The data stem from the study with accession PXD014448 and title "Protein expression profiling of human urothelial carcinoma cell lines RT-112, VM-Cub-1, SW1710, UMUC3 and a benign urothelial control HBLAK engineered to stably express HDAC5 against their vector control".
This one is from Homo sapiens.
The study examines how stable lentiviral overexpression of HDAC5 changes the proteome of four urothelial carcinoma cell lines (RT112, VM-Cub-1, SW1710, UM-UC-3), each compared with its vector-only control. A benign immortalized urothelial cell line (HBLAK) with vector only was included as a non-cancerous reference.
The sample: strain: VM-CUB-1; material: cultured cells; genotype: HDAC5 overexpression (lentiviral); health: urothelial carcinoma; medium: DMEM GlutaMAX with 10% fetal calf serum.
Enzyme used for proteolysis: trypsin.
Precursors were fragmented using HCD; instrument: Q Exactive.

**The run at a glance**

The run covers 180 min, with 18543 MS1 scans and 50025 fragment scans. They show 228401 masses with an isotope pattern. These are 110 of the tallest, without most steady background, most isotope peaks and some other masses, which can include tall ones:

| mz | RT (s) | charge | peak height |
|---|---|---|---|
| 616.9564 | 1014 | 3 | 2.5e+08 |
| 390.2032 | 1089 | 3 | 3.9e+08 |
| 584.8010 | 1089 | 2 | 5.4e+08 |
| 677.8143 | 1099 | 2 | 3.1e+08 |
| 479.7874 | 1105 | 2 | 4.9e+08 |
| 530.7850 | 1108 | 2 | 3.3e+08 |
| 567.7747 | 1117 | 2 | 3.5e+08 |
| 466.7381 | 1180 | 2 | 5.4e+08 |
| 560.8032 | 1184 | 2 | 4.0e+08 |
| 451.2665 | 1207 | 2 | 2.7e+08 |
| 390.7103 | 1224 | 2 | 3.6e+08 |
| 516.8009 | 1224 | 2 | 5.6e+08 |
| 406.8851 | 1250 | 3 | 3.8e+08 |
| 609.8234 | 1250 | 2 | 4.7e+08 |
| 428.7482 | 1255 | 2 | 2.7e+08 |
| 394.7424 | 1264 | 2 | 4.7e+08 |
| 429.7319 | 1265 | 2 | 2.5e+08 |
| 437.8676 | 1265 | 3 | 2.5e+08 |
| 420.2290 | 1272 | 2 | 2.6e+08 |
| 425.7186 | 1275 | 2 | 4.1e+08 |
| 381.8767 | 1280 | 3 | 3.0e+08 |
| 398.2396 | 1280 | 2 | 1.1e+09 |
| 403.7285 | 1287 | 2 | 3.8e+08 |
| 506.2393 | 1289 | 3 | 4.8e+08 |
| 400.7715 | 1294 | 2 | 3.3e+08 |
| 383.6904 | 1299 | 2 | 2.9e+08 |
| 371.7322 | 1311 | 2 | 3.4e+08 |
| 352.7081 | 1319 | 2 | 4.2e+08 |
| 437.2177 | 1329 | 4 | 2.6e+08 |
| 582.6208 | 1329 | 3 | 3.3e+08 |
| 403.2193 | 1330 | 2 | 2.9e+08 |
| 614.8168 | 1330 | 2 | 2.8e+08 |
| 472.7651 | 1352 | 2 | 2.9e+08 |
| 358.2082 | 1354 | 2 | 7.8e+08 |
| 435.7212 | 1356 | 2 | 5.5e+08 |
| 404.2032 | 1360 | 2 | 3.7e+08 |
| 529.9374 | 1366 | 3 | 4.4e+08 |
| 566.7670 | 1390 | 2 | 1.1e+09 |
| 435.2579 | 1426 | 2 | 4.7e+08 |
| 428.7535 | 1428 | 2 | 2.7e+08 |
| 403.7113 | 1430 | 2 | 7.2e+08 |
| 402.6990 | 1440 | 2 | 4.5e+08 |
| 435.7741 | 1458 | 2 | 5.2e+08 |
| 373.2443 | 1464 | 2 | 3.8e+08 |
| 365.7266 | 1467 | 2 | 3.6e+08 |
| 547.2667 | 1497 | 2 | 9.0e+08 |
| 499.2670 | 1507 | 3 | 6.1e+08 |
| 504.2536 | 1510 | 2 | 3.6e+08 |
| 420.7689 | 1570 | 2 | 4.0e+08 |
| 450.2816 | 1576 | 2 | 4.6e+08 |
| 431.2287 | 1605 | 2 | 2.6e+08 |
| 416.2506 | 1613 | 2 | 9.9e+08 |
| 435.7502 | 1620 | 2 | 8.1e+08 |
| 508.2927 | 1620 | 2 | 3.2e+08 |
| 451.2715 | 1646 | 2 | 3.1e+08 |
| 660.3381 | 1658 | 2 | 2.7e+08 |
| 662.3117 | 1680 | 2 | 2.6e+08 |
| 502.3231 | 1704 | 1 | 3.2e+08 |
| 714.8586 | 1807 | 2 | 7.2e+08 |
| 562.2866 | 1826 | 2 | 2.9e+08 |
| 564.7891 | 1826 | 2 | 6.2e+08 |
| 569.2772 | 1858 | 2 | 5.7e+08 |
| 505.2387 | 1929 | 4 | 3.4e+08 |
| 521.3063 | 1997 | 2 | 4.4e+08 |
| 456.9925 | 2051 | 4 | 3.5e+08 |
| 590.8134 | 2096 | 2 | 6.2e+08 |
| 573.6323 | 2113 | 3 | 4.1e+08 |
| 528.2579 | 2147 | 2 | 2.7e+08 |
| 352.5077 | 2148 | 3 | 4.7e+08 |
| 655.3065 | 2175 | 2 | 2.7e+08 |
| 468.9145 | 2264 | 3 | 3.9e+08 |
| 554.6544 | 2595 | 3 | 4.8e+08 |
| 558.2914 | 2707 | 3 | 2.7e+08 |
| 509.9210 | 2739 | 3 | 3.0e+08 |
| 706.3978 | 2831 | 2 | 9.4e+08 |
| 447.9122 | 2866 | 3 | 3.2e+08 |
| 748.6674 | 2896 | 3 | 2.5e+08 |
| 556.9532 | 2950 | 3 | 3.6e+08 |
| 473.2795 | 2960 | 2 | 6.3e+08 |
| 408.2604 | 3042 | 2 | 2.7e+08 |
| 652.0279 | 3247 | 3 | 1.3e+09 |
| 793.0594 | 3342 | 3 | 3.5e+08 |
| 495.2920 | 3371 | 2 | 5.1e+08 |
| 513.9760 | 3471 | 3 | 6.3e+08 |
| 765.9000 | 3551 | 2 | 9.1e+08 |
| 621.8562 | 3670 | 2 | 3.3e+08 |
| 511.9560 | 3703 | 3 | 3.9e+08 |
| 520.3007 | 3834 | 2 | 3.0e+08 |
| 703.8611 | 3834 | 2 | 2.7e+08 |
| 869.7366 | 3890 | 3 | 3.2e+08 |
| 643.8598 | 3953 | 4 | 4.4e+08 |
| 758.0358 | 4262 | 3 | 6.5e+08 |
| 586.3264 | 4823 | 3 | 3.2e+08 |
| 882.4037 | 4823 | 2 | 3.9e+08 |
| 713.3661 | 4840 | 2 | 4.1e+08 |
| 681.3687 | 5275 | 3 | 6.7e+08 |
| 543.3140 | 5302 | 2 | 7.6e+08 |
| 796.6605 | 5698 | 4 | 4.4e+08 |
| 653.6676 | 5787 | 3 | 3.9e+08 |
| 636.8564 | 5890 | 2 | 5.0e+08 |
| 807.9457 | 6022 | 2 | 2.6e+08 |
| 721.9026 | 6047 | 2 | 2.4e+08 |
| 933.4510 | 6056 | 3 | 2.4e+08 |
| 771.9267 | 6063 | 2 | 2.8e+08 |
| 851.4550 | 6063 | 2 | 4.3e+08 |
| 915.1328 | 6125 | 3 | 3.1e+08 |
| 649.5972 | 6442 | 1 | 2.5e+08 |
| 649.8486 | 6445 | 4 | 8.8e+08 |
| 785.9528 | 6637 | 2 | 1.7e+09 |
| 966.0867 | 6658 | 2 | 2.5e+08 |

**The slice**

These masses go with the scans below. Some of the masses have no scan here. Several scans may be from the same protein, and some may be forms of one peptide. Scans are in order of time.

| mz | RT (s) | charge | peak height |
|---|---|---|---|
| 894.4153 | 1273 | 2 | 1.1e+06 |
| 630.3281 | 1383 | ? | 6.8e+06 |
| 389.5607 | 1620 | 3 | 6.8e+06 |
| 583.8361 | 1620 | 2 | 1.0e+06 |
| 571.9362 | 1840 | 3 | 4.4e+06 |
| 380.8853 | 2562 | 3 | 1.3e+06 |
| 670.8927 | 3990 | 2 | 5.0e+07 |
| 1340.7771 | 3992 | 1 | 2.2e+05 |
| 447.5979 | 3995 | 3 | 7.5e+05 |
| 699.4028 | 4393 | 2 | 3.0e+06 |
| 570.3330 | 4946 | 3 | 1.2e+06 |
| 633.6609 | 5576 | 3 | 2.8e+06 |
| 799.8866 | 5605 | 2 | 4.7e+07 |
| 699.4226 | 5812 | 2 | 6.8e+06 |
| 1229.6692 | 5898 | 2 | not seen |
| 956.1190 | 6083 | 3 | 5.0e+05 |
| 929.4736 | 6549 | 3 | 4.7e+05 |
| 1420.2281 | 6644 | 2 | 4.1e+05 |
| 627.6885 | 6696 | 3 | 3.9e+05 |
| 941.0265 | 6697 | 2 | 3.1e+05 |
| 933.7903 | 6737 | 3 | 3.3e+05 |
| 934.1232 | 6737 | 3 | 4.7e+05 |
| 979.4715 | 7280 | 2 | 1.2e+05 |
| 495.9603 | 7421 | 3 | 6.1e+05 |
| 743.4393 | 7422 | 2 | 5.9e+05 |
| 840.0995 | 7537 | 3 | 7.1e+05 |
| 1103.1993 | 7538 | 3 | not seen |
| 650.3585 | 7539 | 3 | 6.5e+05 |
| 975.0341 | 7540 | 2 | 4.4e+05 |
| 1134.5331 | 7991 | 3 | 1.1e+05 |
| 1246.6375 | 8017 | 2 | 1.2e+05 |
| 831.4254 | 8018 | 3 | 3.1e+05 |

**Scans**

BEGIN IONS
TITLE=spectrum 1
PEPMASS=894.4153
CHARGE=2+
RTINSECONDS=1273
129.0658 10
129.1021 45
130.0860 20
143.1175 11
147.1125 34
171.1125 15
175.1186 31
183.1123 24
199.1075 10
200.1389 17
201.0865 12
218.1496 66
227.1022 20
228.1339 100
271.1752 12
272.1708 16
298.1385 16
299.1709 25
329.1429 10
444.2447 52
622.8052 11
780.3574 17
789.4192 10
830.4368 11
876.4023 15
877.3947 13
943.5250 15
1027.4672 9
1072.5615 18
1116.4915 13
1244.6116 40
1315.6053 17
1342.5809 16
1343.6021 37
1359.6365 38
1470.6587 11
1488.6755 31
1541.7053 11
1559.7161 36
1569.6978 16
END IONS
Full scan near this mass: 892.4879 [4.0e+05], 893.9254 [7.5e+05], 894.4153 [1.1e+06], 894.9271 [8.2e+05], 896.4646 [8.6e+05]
Possible identities:
1. GAVAEDGDELRTEPEAK isolated at M+1 | 40%
Annotation: [(129.0658, "b2"), (129.1021, "y1-H2O"), (130.0860, "y1-NH3"), (143.1175, "internal AV-CO"), (147.1125, "y1"), (171.1125, "internal AV"), (199.1075, "internal EP-CO"), (200.1389, "a3"), (201.0865, "internal AE"), (218.1496, "y2"), (227.1022, "internal EP"), (228.1339, "b3"), (271.1752, "a4"), (298.1385, "internal PEA"), (299.1709, "b4"), (444.2447, "y4"), (622.8052, "y11 2+"), (780.3574, "y14 2+"), (830.4368, "y7"), (943.5250, "y8"), (1072.5615, "y9"), (1244.6116, "y11"), (1315.6053, "a13"), (1343.6021, "b13"), (1359.6365, "y12"), (1470.6587, "y13-H2O"), (1488.6755, "y13"), (1541.7053, "y14-H2O"), (1559.7161, "y14"), (1569.6978, "b15")]

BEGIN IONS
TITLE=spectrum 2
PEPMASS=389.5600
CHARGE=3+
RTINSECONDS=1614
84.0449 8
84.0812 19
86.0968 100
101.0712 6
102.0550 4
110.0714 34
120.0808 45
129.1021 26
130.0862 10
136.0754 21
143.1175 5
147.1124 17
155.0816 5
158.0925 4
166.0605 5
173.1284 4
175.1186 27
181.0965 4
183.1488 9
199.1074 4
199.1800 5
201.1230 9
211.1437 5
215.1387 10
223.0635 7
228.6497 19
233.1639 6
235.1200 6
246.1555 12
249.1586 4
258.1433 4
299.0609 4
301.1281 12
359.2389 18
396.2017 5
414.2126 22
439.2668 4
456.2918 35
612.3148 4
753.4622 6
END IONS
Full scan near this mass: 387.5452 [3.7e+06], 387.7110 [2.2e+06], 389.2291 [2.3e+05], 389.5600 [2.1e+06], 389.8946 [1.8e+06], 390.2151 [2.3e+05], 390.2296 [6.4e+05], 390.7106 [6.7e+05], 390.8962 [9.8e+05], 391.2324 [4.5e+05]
Possible identities:
1. LYHPTVPLAR | 99%
Annotation: [(86.0968, "immonium L/I"), (110.0714, "immonium H"), (136.0754, "immonium Y"), (158.0925, "y1-NH3"), (173.1284, "internal TV-CO"), (175.1186, "y1"), (181.0965, "internal PT-H2O"), (183.1488, "internal PL-CO"), (199.1074, "internal PT"), (201.1230, "internal TV"), (211.1437, "internal PL"), (228.6497, "y4 2+"), (235.1200, "internal HP"), (246.1555, "y2"), (249.1586, "a2"), (301.1281, "internal YH"), (359.2389, "y3"), (396.2017, "b3-H2O"), (414.2126, "b3"), (439.2668, "y4-NH3"), (456.2918, "y4"), (612.3148, "b5"), (753.4622, "y7")]

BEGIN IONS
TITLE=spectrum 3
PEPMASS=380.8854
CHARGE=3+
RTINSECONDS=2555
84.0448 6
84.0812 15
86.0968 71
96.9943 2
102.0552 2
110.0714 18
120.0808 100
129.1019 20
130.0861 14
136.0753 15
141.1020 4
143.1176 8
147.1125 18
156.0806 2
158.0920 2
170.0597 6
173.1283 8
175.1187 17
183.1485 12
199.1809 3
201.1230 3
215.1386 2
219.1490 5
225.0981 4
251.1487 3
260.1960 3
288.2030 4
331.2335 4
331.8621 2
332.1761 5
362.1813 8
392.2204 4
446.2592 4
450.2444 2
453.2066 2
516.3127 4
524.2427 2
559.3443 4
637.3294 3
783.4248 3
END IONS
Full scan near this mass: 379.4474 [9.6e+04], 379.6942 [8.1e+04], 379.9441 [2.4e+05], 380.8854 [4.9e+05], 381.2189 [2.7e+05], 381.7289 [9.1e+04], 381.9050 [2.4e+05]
Possible identities:
1. FPLSHLDALK | 99%
Annotation: [(84.0812, "immonium K-NH3"), (86.0968, "immonium L/I"), (110.0714, "immonium H"), (120.0808, "immonium F"), (129.1019, "y1-H2O"), (130.0861, "y1-NH3"), (147.1125, "y1"), (173.1283, "internal LS-CO"), (201.1230, "internal LS"), (225.0981, "internal SH"), (251.1487, "internal HL"), (260.1960, "y2"), (331.2335, "y3"), (331.8621, "y9 3+"), (392.2204, "y7 2+"), (446.2592, "y4"), (453.2066, "internal SHLD"), (559.3443, "y5")]

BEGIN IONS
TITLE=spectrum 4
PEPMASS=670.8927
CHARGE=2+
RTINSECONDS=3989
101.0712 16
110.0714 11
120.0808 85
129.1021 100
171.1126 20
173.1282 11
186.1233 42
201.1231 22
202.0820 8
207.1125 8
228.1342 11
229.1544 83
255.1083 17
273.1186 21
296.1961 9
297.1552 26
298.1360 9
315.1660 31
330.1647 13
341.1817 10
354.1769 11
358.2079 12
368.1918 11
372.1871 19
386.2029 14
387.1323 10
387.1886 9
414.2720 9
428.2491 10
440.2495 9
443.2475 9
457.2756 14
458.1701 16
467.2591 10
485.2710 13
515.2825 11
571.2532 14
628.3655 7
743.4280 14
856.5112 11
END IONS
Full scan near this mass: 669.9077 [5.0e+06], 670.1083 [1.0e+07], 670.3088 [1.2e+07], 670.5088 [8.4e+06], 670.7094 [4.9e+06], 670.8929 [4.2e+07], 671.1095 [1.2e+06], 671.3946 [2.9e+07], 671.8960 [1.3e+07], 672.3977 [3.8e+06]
Possible identities:
1. LGGSAVISLEGKPL | 99%
Annotation: [(171.1126, "b2"), (202.0820, "internal GGS"), (228.1342, "b3"), (229.1544, "y2"), (273.1186, "internal GGSA"), (297.1552, "b4-H2O"), (315.1660, "b4"), (330.1647, "internal SLE"), (358.2079, "a5"), (368.1918, "b5-H2O"), (386.2029, "b5"), (387.1886, "internal SLEG"), (414.2720, "y4"), (428.2491, "internal LEGK"), (443.2475, "internal ISLE"), (457.2756, "a6"), (467.2591, "b6-H2O"), (485.2710, "b6"), (743.4280, "y7"), (856.5112, "y8")]

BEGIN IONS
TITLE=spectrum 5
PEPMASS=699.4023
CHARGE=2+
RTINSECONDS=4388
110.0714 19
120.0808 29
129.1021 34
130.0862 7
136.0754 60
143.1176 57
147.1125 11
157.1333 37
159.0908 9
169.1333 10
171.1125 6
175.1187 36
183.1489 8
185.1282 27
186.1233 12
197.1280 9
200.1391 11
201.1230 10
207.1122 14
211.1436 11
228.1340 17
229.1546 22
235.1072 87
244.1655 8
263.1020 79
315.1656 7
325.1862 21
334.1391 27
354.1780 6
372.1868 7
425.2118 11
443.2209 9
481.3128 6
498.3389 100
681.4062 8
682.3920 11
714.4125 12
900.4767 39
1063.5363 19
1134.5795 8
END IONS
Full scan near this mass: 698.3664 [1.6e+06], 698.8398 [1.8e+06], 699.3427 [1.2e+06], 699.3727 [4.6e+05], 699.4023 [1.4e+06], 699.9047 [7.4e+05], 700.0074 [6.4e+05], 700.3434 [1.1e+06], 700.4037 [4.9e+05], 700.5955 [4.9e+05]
Possible identities:
1. [Carbamidomethyl]-LGGSAVISLEGKPL | 35%
Annotation: [(143.1176, "a1"), (171.1125, "b1"), (200.1391, "a2"), (211.1436, "y2-H2O"), (228.1340, "b2"), (229.1546, "y2"), (354.1780, "b4-H2O"), (372.1868, "b4"), (425.2118, "b5-H2O"), (443.2209, "b5")]

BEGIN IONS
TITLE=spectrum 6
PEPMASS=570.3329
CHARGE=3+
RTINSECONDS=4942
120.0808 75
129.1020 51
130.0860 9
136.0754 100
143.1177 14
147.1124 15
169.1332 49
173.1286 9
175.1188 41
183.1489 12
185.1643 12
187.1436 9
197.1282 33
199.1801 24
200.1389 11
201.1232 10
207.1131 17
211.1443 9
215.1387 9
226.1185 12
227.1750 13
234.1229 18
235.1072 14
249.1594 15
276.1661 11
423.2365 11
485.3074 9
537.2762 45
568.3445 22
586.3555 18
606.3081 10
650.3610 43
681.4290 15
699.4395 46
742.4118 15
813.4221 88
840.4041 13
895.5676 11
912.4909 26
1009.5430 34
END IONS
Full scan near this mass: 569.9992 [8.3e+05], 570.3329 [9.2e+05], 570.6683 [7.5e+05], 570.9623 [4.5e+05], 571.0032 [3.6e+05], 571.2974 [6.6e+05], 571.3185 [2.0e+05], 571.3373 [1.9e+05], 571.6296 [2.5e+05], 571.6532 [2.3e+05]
Possible identities:
1. KASVVTLPVYLNFTR isolated at M+1 | 90%
Annotation: [(120.0808, "immonium F"), (136.0754, "immonium Y"), (169.1332, "internal PV-CO"), (173.1286, "internal VT-CO"), (175.1188, "y1"), (183.1489, "internal LP-CO"), (187.1436, "internal TL-CO"), (197.1282, "internal PV"), (200.1389, "b2"), (201.1232, "internal VT"), (211.1443, "internal LP"), (215.1387, "internal TL"), (276.1661, "y2"), (423.2365, "y3"), (485.3074, "b5"), (537.2762, "y4"), (568.3445, "b6-H2O"), (586.3555, "b6"), (650.3610, "y5"), (681.4290, "b7-H2O"), (699.4395, "b7"), (813.4221, "y6"), (895.5676, "b9"), (912.4909, "y7"), (1009.5430, "y8")]

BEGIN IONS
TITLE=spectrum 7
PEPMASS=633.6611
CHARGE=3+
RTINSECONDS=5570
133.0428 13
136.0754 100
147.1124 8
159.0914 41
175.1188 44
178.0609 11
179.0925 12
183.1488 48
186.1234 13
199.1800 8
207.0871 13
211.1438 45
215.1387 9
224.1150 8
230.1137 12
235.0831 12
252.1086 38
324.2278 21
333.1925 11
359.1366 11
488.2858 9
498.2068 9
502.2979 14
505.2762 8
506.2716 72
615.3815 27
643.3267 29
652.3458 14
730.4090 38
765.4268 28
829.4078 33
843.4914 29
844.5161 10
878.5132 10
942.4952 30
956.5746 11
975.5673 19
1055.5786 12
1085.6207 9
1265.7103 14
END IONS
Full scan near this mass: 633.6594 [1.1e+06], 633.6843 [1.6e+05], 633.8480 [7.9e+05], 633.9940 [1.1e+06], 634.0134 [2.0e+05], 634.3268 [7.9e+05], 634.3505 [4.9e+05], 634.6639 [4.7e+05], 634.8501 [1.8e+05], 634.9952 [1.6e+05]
Possible identities:
1. C[Carbamidomethyl]PTQFPLILWHPYAR | 99%
Annotation: [(133.0428, "a1"), (136.0754, "immonium Y"), (159.0914, "immonium W"), (175.1188, "y1"), (183.1488, "internal PL-CO"), (211.1438, "internal PL"), (230.1137, "internal TQ"), (324.2278, "internal PLI"), (359.1366, "b3"), (506.2716, "y4"), (643.3267, "y5"), (829.4078, "y6"), (942.4952, "y7"), (1055.5786, "y8"), (1265.7103, "y10")]

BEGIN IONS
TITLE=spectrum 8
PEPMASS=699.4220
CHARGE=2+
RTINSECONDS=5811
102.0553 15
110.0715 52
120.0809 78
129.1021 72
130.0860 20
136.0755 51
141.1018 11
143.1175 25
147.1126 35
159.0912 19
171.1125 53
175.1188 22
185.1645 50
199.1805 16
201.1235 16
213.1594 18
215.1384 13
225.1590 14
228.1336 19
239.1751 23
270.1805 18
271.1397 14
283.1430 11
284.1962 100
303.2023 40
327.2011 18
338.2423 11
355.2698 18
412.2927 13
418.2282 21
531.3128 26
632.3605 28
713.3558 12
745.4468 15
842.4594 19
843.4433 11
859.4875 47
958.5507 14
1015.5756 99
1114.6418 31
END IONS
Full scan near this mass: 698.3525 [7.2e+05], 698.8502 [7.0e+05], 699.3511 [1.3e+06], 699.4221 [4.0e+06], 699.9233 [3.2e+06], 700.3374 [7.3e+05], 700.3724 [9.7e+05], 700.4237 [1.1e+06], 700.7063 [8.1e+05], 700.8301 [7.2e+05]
Possible identities:
1. LGLVGVNLTLDGVK | 99%
Annotation: [(129.1021, "y1-H2O"), (130.0860, "y1-NH3"), (143.1175, "a2"), (147.1126, "y1"), (171.1125, "b2"), (185.1645, "internal LV-CO"), (213.1594, "internal LV"), (215.1384, "internal LT"), (228.1336, "internal NL"), (270.1805, "internal GLV"), (271.1397, "internal GVN"), (284.1962, "b3"), (303.2023, "y3"), (327.2011, "internal VNL"), (418.2282, "y4"), (531.3128, "y5"), (632.3605, "y6"), (745.4468, "y7"), (842.4594, "y8-NH3"), (859.4875, "y8"), (958.5507, "y9"), (1015.5756, "y10"), (1114.6418, "y11")]

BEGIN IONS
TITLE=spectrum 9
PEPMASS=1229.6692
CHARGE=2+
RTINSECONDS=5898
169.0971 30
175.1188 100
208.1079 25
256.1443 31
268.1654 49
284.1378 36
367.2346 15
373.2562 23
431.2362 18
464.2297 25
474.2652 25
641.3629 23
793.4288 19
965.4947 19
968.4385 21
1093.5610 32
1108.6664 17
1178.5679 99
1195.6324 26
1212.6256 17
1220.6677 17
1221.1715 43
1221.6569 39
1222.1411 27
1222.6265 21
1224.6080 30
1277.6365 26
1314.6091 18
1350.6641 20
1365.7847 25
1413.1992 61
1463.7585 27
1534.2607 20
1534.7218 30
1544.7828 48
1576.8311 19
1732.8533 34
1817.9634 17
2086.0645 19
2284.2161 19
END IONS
Possible identities:
1. LLREELQLLQEQGSYVGEVVR | 90%
Annotation: [(175.1188, "y1"), (373.2562, "y3"), (641.3629, "b5"), (965.4947, "y9"), (1093.5610, "y10"), (1108.6664, "b9"), (1220.6677, "precursor-H2O 2+"), (1221.1715, "precursor-NH3 2+"), (1222.6265, "y11"), (1350.6641, "y12"), (1365.7847, "b11"), (1463.7585, "y13"), (1576.8311, "y14"), (1817.9634, "y16"), (2086.0645, "b18"), (2284.2161, "b20")]

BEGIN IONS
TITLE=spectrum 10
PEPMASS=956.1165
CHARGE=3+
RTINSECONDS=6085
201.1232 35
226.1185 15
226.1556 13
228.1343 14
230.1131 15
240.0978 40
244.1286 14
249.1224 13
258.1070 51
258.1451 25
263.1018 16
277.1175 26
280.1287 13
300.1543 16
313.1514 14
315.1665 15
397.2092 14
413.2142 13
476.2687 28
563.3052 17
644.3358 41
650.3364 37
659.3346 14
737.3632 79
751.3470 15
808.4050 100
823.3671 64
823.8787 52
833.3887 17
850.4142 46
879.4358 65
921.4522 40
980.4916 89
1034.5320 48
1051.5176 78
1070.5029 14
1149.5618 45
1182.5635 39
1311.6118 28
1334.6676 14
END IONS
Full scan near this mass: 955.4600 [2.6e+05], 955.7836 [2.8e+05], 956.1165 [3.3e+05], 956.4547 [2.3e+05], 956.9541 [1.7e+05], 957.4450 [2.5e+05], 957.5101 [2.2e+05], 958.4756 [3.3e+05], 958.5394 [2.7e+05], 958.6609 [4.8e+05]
Possible identities:
1. [Carbamidomethyl]-EKLC[Carbamidomethyl]YVALDFENEM[Oxidation]ATAASSSSLEK | 25%
2. EK[Carbamidomethyl]LC[Carbamidomethyl]YVALDFENEM[Oxidation]ATAASSSSLEK | 10%
Annotation (best match): [(201.1232, "internal SL"), (226.1185, "internal ATA-H2O"), (230.1131, "internal AAS"), (244.1286, "internal ATA"), (249.1224, "internal FE-CO"), (258.1451, "y2-H2O"), (263.1018, "internal DF"), (277.1175, "internal FE"), (300.1543, "internal ALD"), (315.1665, "b2"), (476.2687, "y4"), (563.3052, "y5"), (650.3364, "y6"), (737.3632, "y7"), (751.3470, "b5"), (808.4050, "y8"), (833.3887, "b6-NH3"), (850.4142, "b6"), (879.4358, "y9"), (921.4522, "b7"), (980.4916, "y10"), (1034.5320, "b8"), (1051.5176, "y11"), (1149.5618, "b9")]

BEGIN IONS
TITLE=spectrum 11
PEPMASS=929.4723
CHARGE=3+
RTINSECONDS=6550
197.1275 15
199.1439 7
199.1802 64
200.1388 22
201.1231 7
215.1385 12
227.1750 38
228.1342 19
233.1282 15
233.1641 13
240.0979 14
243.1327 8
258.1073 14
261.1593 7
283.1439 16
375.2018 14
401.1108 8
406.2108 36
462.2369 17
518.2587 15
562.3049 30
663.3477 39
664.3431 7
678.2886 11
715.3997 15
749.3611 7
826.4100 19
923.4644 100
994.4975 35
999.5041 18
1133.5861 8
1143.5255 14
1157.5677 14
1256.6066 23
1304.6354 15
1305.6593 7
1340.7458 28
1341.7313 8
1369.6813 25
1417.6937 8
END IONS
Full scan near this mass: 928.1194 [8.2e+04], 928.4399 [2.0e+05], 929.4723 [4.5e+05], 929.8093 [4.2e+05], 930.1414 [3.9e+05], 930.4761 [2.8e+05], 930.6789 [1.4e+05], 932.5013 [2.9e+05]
Possible identities:
1. LLEQFVC[Carbamidomethyl]AHTGIIFYAPYTGVC[Carbamidomethyl]VK | 90%
Annotation: [(199.1802, "a2"), (215.1385, "internal LE-CO"), (227.1750, "b2"), (233.1641, "internal IF-CO"), (240.0979, "internal EQ-H2O"), (243.1327, "internal LE"), (258.1073, "internal EQ"), (261.1593, "internal IF"), (375.2018, "internal QFV"), (406.2108, "y3"), (462.2369, "y8 2+"), (518.2587, "internal LEQF"), (562.3049, "y5"), (663.3477, "y6"), (678.2886, "internal PYTGVC[Carbamidomethyl]"), (826.4100, "y7"), (923.4644, "y8"), (994.4975, "y9"), (1157.5677, "y10"), (1256.6066, "b11"), (1304.6354, "y11"), (1369.6813, "b12"), (1417.6937, "y12")]

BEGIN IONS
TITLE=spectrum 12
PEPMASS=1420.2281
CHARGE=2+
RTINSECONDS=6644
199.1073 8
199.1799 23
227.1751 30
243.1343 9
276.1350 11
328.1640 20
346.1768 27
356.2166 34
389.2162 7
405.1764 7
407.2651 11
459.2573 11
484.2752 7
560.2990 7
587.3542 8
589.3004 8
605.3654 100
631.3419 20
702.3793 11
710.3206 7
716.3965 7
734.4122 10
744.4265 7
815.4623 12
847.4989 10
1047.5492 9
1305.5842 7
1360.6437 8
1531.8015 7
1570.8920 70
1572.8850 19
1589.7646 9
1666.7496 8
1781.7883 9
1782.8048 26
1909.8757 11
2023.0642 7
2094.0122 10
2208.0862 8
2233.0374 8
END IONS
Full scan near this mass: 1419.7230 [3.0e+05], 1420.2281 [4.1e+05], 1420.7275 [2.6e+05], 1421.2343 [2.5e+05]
Possible identities:
1. LLEFQLALKDC[Carbamidomethyl]EEC[Carbamidomethyl]IQLEPTFIK isolated at M+2 | 98%
Annotation: [(199.1073, "internal PT"), (199.1799, "a2"), (227.1751, "b2"), (243.1343, "internal LE"), (276.1350, "internal FQ"), (328.1640, "internal PTF-H2O"), (346.1768, "internal PTF"), (356.2166, "b3"), (389.2162, "internal FQL"), (405.1764, "internal EFQ"), (407.2651, "y3"), (459.2573, "internal PTFI"), (484.2752, "internal IQLE"), (587.3542, "y5-H2O"), (605.3654, "y5"), (631.3419, "b5"), (716.3965, "y6-H2O"), (734.4122, "y6"), (744.4265, "b6"), (815.4623, "b7"), (847.4989, "y7"), (1589.7646, "b13"), (1666.7496, "y13"), (1781.7883, "y14"), (1782.8048, "y14 13C"), (1909.8757, "y15"), (2094.0122, "y17")]

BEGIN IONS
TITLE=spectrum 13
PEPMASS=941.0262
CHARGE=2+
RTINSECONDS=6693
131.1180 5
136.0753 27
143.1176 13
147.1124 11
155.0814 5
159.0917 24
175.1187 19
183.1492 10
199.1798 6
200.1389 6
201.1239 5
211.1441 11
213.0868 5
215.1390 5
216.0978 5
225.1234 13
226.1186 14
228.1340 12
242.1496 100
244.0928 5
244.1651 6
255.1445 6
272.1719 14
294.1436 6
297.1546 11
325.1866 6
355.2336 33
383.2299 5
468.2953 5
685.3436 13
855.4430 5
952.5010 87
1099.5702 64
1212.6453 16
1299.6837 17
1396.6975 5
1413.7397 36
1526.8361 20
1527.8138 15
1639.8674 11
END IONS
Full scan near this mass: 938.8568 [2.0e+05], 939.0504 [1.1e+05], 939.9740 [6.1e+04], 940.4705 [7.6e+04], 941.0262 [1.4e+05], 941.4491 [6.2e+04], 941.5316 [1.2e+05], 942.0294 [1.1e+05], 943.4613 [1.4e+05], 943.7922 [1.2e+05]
Possible identities:
1. LQILNSIFPGIGC[Carbamidomethyl]PVPR | 99%
Annotation: [(155.0814, "internal PG"), (175.1187, "y1"), (200.1389, "internal LN-CO"), (201.1239, "internal SI"), (225.1234, "b2-NH3"), (228.1340, "internal LN"), (242.1496, "b2"), (255.1445, "y2-NH3"), (272.1719, "y2"), (325.1866, "internal PGIG"), (355.2336, "b3"), (468.2953, "y4"), (685.3436, "y6"), (855.4430, "y8"), (952.5010, "y9"), (1099.5702, "y10"), (1212.6453, "y11"), (1299.6837, "y12"), (1396.6975, "y13-NH3"), (1413.7397, "b13")]

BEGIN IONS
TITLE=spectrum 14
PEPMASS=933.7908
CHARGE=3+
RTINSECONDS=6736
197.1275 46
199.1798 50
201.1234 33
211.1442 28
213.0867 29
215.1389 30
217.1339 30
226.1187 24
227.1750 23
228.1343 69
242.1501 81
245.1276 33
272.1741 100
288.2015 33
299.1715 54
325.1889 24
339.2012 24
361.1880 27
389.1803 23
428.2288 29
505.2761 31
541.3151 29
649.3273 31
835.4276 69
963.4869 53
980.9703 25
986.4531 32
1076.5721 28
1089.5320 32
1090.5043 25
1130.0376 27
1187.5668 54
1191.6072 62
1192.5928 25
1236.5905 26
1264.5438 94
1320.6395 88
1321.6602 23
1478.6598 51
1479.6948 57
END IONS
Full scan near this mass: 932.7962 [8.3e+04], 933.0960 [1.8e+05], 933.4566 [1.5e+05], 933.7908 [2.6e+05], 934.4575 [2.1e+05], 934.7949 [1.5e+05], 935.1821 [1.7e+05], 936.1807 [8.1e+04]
Possible identities:
1. GALWILGEYC[Carbamidomethyl]STKEDIQSVMTEIR | 90%
Annotation: [(242.1501, "b3"), (288.2015, "y2"), (428.2288, "b4"), (541.3151, "b5"), (649.3273, "y5"), (835.4276, "y7"), (963.4869, "y8"), (1076.5721, "y9"), (1130.0376, "y19 2+"), (1191.6072, "y10"), (1320.6395, "y11")]

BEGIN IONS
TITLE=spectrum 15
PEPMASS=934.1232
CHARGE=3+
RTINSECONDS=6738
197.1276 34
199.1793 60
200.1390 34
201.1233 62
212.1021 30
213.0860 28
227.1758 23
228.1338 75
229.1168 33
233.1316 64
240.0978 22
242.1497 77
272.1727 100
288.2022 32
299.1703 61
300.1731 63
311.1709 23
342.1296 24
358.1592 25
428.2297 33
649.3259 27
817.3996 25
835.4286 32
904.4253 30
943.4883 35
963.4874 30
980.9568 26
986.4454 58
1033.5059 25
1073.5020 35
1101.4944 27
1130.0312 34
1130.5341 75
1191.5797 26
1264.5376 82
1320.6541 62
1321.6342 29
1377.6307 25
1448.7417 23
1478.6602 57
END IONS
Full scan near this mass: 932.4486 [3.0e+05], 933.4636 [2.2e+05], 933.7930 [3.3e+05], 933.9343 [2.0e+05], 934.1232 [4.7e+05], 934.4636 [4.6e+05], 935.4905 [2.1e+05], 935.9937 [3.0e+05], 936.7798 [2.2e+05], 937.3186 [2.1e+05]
Possible identities:
1. GALWILGEYC[Carbamidomethyl]STKEDIQSVMTEIR isolated at M+1 | 90%
Annotation: [(242.1497, "b3"), (288.2022, "y2"), (358.1592, "internal EDI"), (428.2297, "b4"), (649.3259, "y5"), (835.4286, "y7"), (963.4874, "y8"), (1073.5020, "y18 2+"), (1130.0312, "y19 2+"), (1130.5341, "y19 2+ 13C"), (1320.6541, "y11"), (1448.7417, "y12")]

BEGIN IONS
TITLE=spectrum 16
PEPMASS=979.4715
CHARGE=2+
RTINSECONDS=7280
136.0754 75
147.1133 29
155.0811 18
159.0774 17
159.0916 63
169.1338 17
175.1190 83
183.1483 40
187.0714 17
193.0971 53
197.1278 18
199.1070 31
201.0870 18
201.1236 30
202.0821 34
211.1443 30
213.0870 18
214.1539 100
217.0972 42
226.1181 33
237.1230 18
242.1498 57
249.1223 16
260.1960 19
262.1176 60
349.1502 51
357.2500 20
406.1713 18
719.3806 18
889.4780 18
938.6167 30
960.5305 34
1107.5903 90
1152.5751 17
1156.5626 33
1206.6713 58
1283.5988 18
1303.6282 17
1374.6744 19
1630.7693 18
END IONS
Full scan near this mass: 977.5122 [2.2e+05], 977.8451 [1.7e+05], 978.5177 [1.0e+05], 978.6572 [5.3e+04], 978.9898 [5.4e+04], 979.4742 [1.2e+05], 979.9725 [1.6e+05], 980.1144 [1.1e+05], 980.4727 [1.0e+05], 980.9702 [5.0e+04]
Possible identities:
1. [Carbamidomethyl]-YGQC[Carbamidomethyl]WVFAAVAC[Carbamidomethyl]TVLR | 35%
Annotation: [(136.0754, "immonium Y"), (159.0916, "immonium W"), (175.1190, "y1"), (193.0971, "a1"), (242.1498, "internal AAV"), (406.1713, "b3"), (719.3806, "y6"), (889.4780, "y8"), (960.5305, "y9"), (1107.5903, "y10"), (1206.6713, "y11")]

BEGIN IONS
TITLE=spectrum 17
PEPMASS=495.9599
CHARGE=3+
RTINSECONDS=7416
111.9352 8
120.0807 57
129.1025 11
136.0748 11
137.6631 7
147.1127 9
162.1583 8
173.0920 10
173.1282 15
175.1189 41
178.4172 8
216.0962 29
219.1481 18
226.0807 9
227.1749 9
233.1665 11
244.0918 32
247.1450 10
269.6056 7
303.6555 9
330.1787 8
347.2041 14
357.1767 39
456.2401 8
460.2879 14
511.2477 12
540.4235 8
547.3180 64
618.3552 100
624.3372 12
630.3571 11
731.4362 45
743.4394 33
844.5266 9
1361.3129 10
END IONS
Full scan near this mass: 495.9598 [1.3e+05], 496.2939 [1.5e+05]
Possible identities:
1. NEILTAILASLTAR | 99%
Annotation: [(173.0920, "internal TA"), (175.1189, "y1"), (216.0962, "a2"), (226.0807, "b2-H2O"), (227.1749, "internal IL"), (244.0918, "b2"), (330.1787, "y3-NH3"), (347.2041, "y3"), (357.1767, "b3"), (460.2879, "y4"), (547.3180, "y5"), (618.3552, "y6"), (624.3372, "b6-H2O"), (731.4362, "y7"), (743.4394, "precursor 2+"), (844.5266, "y8")]

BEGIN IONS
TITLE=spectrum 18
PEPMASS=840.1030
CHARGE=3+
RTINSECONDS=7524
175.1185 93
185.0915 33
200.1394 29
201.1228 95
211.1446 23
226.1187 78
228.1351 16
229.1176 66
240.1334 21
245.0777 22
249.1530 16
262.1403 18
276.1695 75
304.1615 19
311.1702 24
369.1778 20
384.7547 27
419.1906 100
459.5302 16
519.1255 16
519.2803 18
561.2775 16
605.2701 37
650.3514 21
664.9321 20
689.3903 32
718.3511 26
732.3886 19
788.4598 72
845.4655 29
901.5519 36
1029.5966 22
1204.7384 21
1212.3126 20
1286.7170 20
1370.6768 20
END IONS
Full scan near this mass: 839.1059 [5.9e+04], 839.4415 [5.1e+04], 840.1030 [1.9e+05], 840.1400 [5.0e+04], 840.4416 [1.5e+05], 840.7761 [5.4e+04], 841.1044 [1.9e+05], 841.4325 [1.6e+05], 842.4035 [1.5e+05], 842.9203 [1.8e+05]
Possible identities:
1. [Carbamidomethyl]-VFDWIEANLSEQQIVSNTLVR | 70%
Annotation: [(175.1185, "y1"), (200.1394, "internal NL-CO"), (201.1228, "internal LS"), (228.1351, "internal NL"), (276.1695, "a2"), (304.1615, "b2"), (419.1906, "b3"), (605.2701, "b4"), (689.3903, "y6"), (718.3511, "b5"), (788.4598, "y7"), (901.5519, "y8"), (1029.5966, "y9"), (1286.7170, "y11")]

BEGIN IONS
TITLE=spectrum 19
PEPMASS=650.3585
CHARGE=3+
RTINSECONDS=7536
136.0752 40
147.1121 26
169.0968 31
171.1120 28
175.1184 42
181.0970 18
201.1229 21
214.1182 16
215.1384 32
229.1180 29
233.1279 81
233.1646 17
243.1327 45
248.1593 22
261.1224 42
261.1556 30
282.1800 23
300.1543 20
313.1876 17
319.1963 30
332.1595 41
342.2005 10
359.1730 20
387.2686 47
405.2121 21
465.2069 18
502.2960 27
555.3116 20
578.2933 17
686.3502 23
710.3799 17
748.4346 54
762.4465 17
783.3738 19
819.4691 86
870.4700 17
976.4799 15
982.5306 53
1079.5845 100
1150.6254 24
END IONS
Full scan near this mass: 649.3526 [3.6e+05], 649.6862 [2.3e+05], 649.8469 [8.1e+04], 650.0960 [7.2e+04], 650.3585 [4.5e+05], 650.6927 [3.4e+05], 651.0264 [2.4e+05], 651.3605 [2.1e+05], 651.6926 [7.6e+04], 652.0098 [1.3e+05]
Possible identities:
1. IEVVNMLAPYAVFDIVR | 99%
Annotation: [(136.0752, "immonium Y"), (169.0968, "internal AP"), (171.1120, "internal AV"), (175.1184, "y1"), (201.1229, "internal EV-CO"), (214.1182, "internal VN"), (215.1384, "a2"), (229.1180, "internal EV"), (233.1279, "internal PY-CO"), (243.1327, "b2"), (261.1224, "internal PY"), (282.1800, "internal LAP"), (313.1876, "internal VVN"), (332.1595, "internal APY"), (342.2005, "b3"), (359.1730, "internal NML"), (387.2686, "y3"), (502.2960, "y4"), (555.3116, "b5"), (578.2933, "internal PYAVF"), (686.3502, "b6"), (748.4346, "y6"), (819.4691, "y7"), (870.4700, "b8"), (982.5306, "y8"), (1079.5845, "y9"), (1150.6254, "y10")]

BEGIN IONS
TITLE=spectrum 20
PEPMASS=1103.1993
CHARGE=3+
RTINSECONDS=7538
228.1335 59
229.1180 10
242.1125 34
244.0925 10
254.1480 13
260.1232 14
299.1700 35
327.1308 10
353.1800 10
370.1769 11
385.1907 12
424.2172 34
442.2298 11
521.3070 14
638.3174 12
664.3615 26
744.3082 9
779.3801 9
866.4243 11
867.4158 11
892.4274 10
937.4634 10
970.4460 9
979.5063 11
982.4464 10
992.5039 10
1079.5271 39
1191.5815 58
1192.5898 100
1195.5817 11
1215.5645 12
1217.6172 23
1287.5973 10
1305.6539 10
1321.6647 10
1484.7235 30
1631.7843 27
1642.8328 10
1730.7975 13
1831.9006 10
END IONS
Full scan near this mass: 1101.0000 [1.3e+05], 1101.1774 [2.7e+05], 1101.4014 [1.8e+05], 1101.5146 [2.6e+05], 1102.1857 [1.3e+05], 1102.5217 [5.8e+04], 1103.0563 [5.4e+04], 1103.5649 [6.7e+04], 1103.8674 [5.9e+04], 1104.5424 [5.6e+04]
Possible identities:
1. INAWDLYYYMTQTEELKYSIDQEFLK isolated at M+3 | 50%
2. INAWDLYYYMTQ[Deamidated]TEELKYSIDQEFLK isolated at M+2 | 10%
Annotation (best match): [(228.1335, "b2"), (299.1700, "b3"), (664.3615, "y5"), (979.5063, "y8"), (1287.5973, "y20-H2O 2+")]

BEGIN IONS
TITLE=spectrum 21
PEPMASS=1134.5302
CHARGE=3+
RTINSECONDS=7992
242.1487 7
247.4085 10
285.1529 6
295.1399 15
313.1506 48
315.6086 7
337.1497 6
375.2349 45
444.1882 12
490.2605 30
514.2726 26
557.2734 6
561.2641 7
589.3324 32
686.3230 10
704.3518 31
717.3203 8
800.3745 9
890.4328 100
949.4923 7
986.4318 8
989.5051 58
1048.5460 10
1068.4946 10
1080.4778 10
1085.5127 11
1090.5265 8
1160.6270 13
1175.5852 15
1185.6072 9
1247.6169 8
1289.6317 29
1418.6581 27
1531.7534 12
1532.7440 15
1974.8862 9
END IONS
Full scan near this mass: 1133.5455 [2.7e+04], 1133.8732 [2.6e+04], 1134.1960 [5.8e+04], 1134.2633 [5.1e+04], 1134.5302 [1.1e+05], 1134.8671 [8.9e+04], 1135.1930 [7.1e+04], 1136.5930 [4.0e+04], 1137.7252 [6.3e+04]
Possible identities:
1. FSGTNVETDFVEVPSQMLENWVWDVDSLR isolated at M+2 | 65%
2. FSGTNVETDFVEVPSQ[Deamidated]MLENWVWDVDSLR isolated at M+1 | 15%
3. FSGTN[Deamidated]VETDFVEVPSQMLENWVWDVDSLR isolated at M+1 | 10%
Annotation (best match): [(295.1399, "internal PSQ-H2O"), (313.1506, "internal PSQ"), (375.2349, "y3"), (444.1882, "internal PSQM"), (490.2605, "y4"), (557.2734, "internal PSQML"), (589.3324, "y5"), (704.3518, "y6"), (717.3203, "b7-H2O"), (890.4328, "y7"), (989.5051, "y8"), (1080.4778, "b10-H2O"), (1175.5852, "y9"), (1289.6317, "y10"), (1418.6581, "y11"), (1531.7534, "y12"), (1532.7440, "y12 13C")]

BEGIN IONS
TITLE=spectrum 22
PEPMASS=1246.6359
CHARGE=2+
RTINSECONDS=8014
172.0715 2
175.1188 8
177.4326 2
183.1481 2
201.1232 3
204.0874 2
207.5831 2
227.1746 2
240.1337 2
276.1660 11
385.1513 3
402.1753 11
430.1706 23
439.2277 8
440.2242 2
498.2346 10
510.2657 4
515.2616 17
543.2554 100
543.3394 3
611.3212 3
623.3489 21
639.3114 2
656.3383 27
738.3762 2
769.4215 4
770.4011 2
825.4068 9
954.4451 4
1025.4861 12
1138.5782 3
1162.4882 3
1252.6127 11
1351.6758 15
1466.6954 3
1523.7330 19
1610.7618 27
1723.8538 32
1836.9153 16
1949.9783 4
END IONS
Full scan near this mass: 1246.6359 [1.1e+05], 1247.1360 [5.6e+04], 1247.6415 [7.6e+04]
Possible identities:
1. [Gln->pyro-Glu]-QFGNILILSGDVNLAESDLAYTR | 99%
Annotation: [(172.0715, "internal GN"), (175.1188, "y1"), (201.1232, "internal LS"), (227.1746, "internal IL"), (276.1660, "y2"), (402.1753, "a4"), (430.1706, "b4"), (439.2277, "y3"), (510.2657, "y4"), (515.2616, "a5"), (543.2554, "b5"), (623.3489, "y5"), (639.3114, "b6-NH3"), (656.3383, "b6"), (738.3762, "y6"), (769.4215, "b7"), (825.4068, "y7"), (954.4451, "y8"), (1025.4861, "y9"), (1138.5782, "y10"), (1252.6127, "y11"), (1351.6758, "y12"), (1466.6954, "y13"), (1523.7330, "y14"), (1610.7618, "y15"), (1723.8538, "y16"), (1836.9153, "y17")]

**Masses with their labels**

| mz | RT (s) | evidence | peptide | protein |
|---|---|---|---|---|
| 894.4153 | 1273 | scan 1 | GAVAEDGDELRTEPEAK isolated at M+1 (only a guess) | APEX1, if the peptide is right |
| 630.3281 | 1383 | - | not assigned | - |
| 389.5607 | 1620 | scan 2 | LYHPTVPLAR | RIOX2 |
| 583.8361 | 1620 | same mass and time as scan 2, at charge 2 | LYHPTVPLAR | RIOX2 |
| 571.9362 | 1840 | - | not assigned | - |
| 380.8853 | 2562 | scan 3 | FPLSHLDALK | RIOX2 |
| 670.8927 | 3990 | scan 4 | LGGSAVISLEGKPL | CFL1 |
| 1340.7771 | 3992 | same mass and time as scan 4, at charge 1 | LGGSAVISLEGKPL | CFL1 |
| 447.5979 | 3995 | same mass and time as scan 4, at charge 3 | LGGSAVISLEGKPL | CFL1 |
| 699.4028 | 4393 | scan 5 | [Carbamidomethyl]-LGGSAVISLEGKPL (only a guess) | CFL1, if the peptide is right |
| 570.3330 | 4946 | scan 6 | KASVVTLPVYLNFTR isolated at M+1 | - |
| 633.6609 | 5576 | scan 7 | C[Carbamidomethyl]PTQFPLILWHPYAR | NIBAN2 |
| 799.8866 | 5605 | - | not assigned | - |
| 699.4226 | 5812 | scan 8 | LGLVGVNLTLDGVK | ACLY |
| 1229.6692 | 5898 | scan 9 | LLREELQLLQEQGSYVGEVVR | PSMC5 |
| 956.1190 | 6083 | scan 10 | [Carbamidomethyl]-EKLC[Carbamidomethyl]YVALDFENEM[Oxidation]ATAASSSSLEK (only a guess) | ACTC1 (or a close relative), if the peptide is right |
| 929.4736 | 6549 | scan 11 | LLEQFVC[Carbamidomethyl]AHTGIIFYAPYTGVC[Carbamidomethyl]VK | MRPS18B |
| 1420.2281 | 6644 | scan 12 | LLEFQLALKDC[Carbamidomethyl]EEC[Carbamidomethyl]IQLEPTFIK isolated at M+2 | STIP1 |
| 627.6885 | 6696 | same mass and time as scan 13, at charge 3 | LQILNSIFPGIGC[Carbamidomethyl]PVPR | MARCHF5 |
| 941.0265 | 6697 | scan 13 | LQILNSIFPGIGC[Carbamidomethyl]PVPR | MARCHF5 |
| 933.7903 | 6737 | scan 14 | GALWILGEYC[Carbamidomethyl]STKEDIQSVMTEIR | COPB1 |
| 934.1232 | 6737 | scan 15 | GALWILGEYC[Carbamidomethyl]STKEDIQSVMTEIR isolated at M+1 | COPB1 |
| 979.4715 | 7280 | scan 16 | [Carbamidomethyl]-YGQC[Carbamidomethyl]WVFAAVAC[Carbamidomethyl]TVLR (only a guess) | TGM2, if the peptide is right |
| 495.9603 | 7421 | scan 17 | NEILTAILASLTAR | FTO |
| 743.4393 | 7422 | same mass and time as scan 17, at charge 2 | NEILTAILASLTAR | FTO |
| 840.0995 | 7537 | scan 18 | [Carbamidomethyl]-VFDWIEANLSEQQIVSNTLVR (uncertain) | EIF4G1, if the peptide is right |
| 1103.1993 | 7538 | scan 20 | INAWDLYYYMTQTEELKYSIDQEFLK isolated at M+3 (only a guess) | NLN, if the peptide is right |
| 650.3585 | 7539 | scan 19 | IEVVNMLAPYAVFDIVR | ERLIN1 |
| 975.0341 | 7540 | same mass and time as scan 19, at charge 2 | IEVVNMLAPYAVFDIVR | ERLIN1 |
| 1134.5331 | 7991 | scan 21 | FSGTNVETDFVEVPSQMLENWVWDVDSLR isolated at M+2 (uncertain) | NLN |
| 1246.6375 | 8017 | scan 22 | [Gln->pyro-Glu]-QFGNILILSGDVNLAESDLAYTR | SMS |
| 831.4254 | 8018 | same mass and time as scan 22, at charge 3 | [Gln->pyro-Glu]-QFGNILILSGDVNLAESDLAYTR | SMS |

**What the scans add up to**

- Scans 2 and 3: 2 peptides of Ribosomal oxygenase 2 (RIOX2, Q8IUF8). These scans cover residues 198-207 and 419-428 of its 465 residues.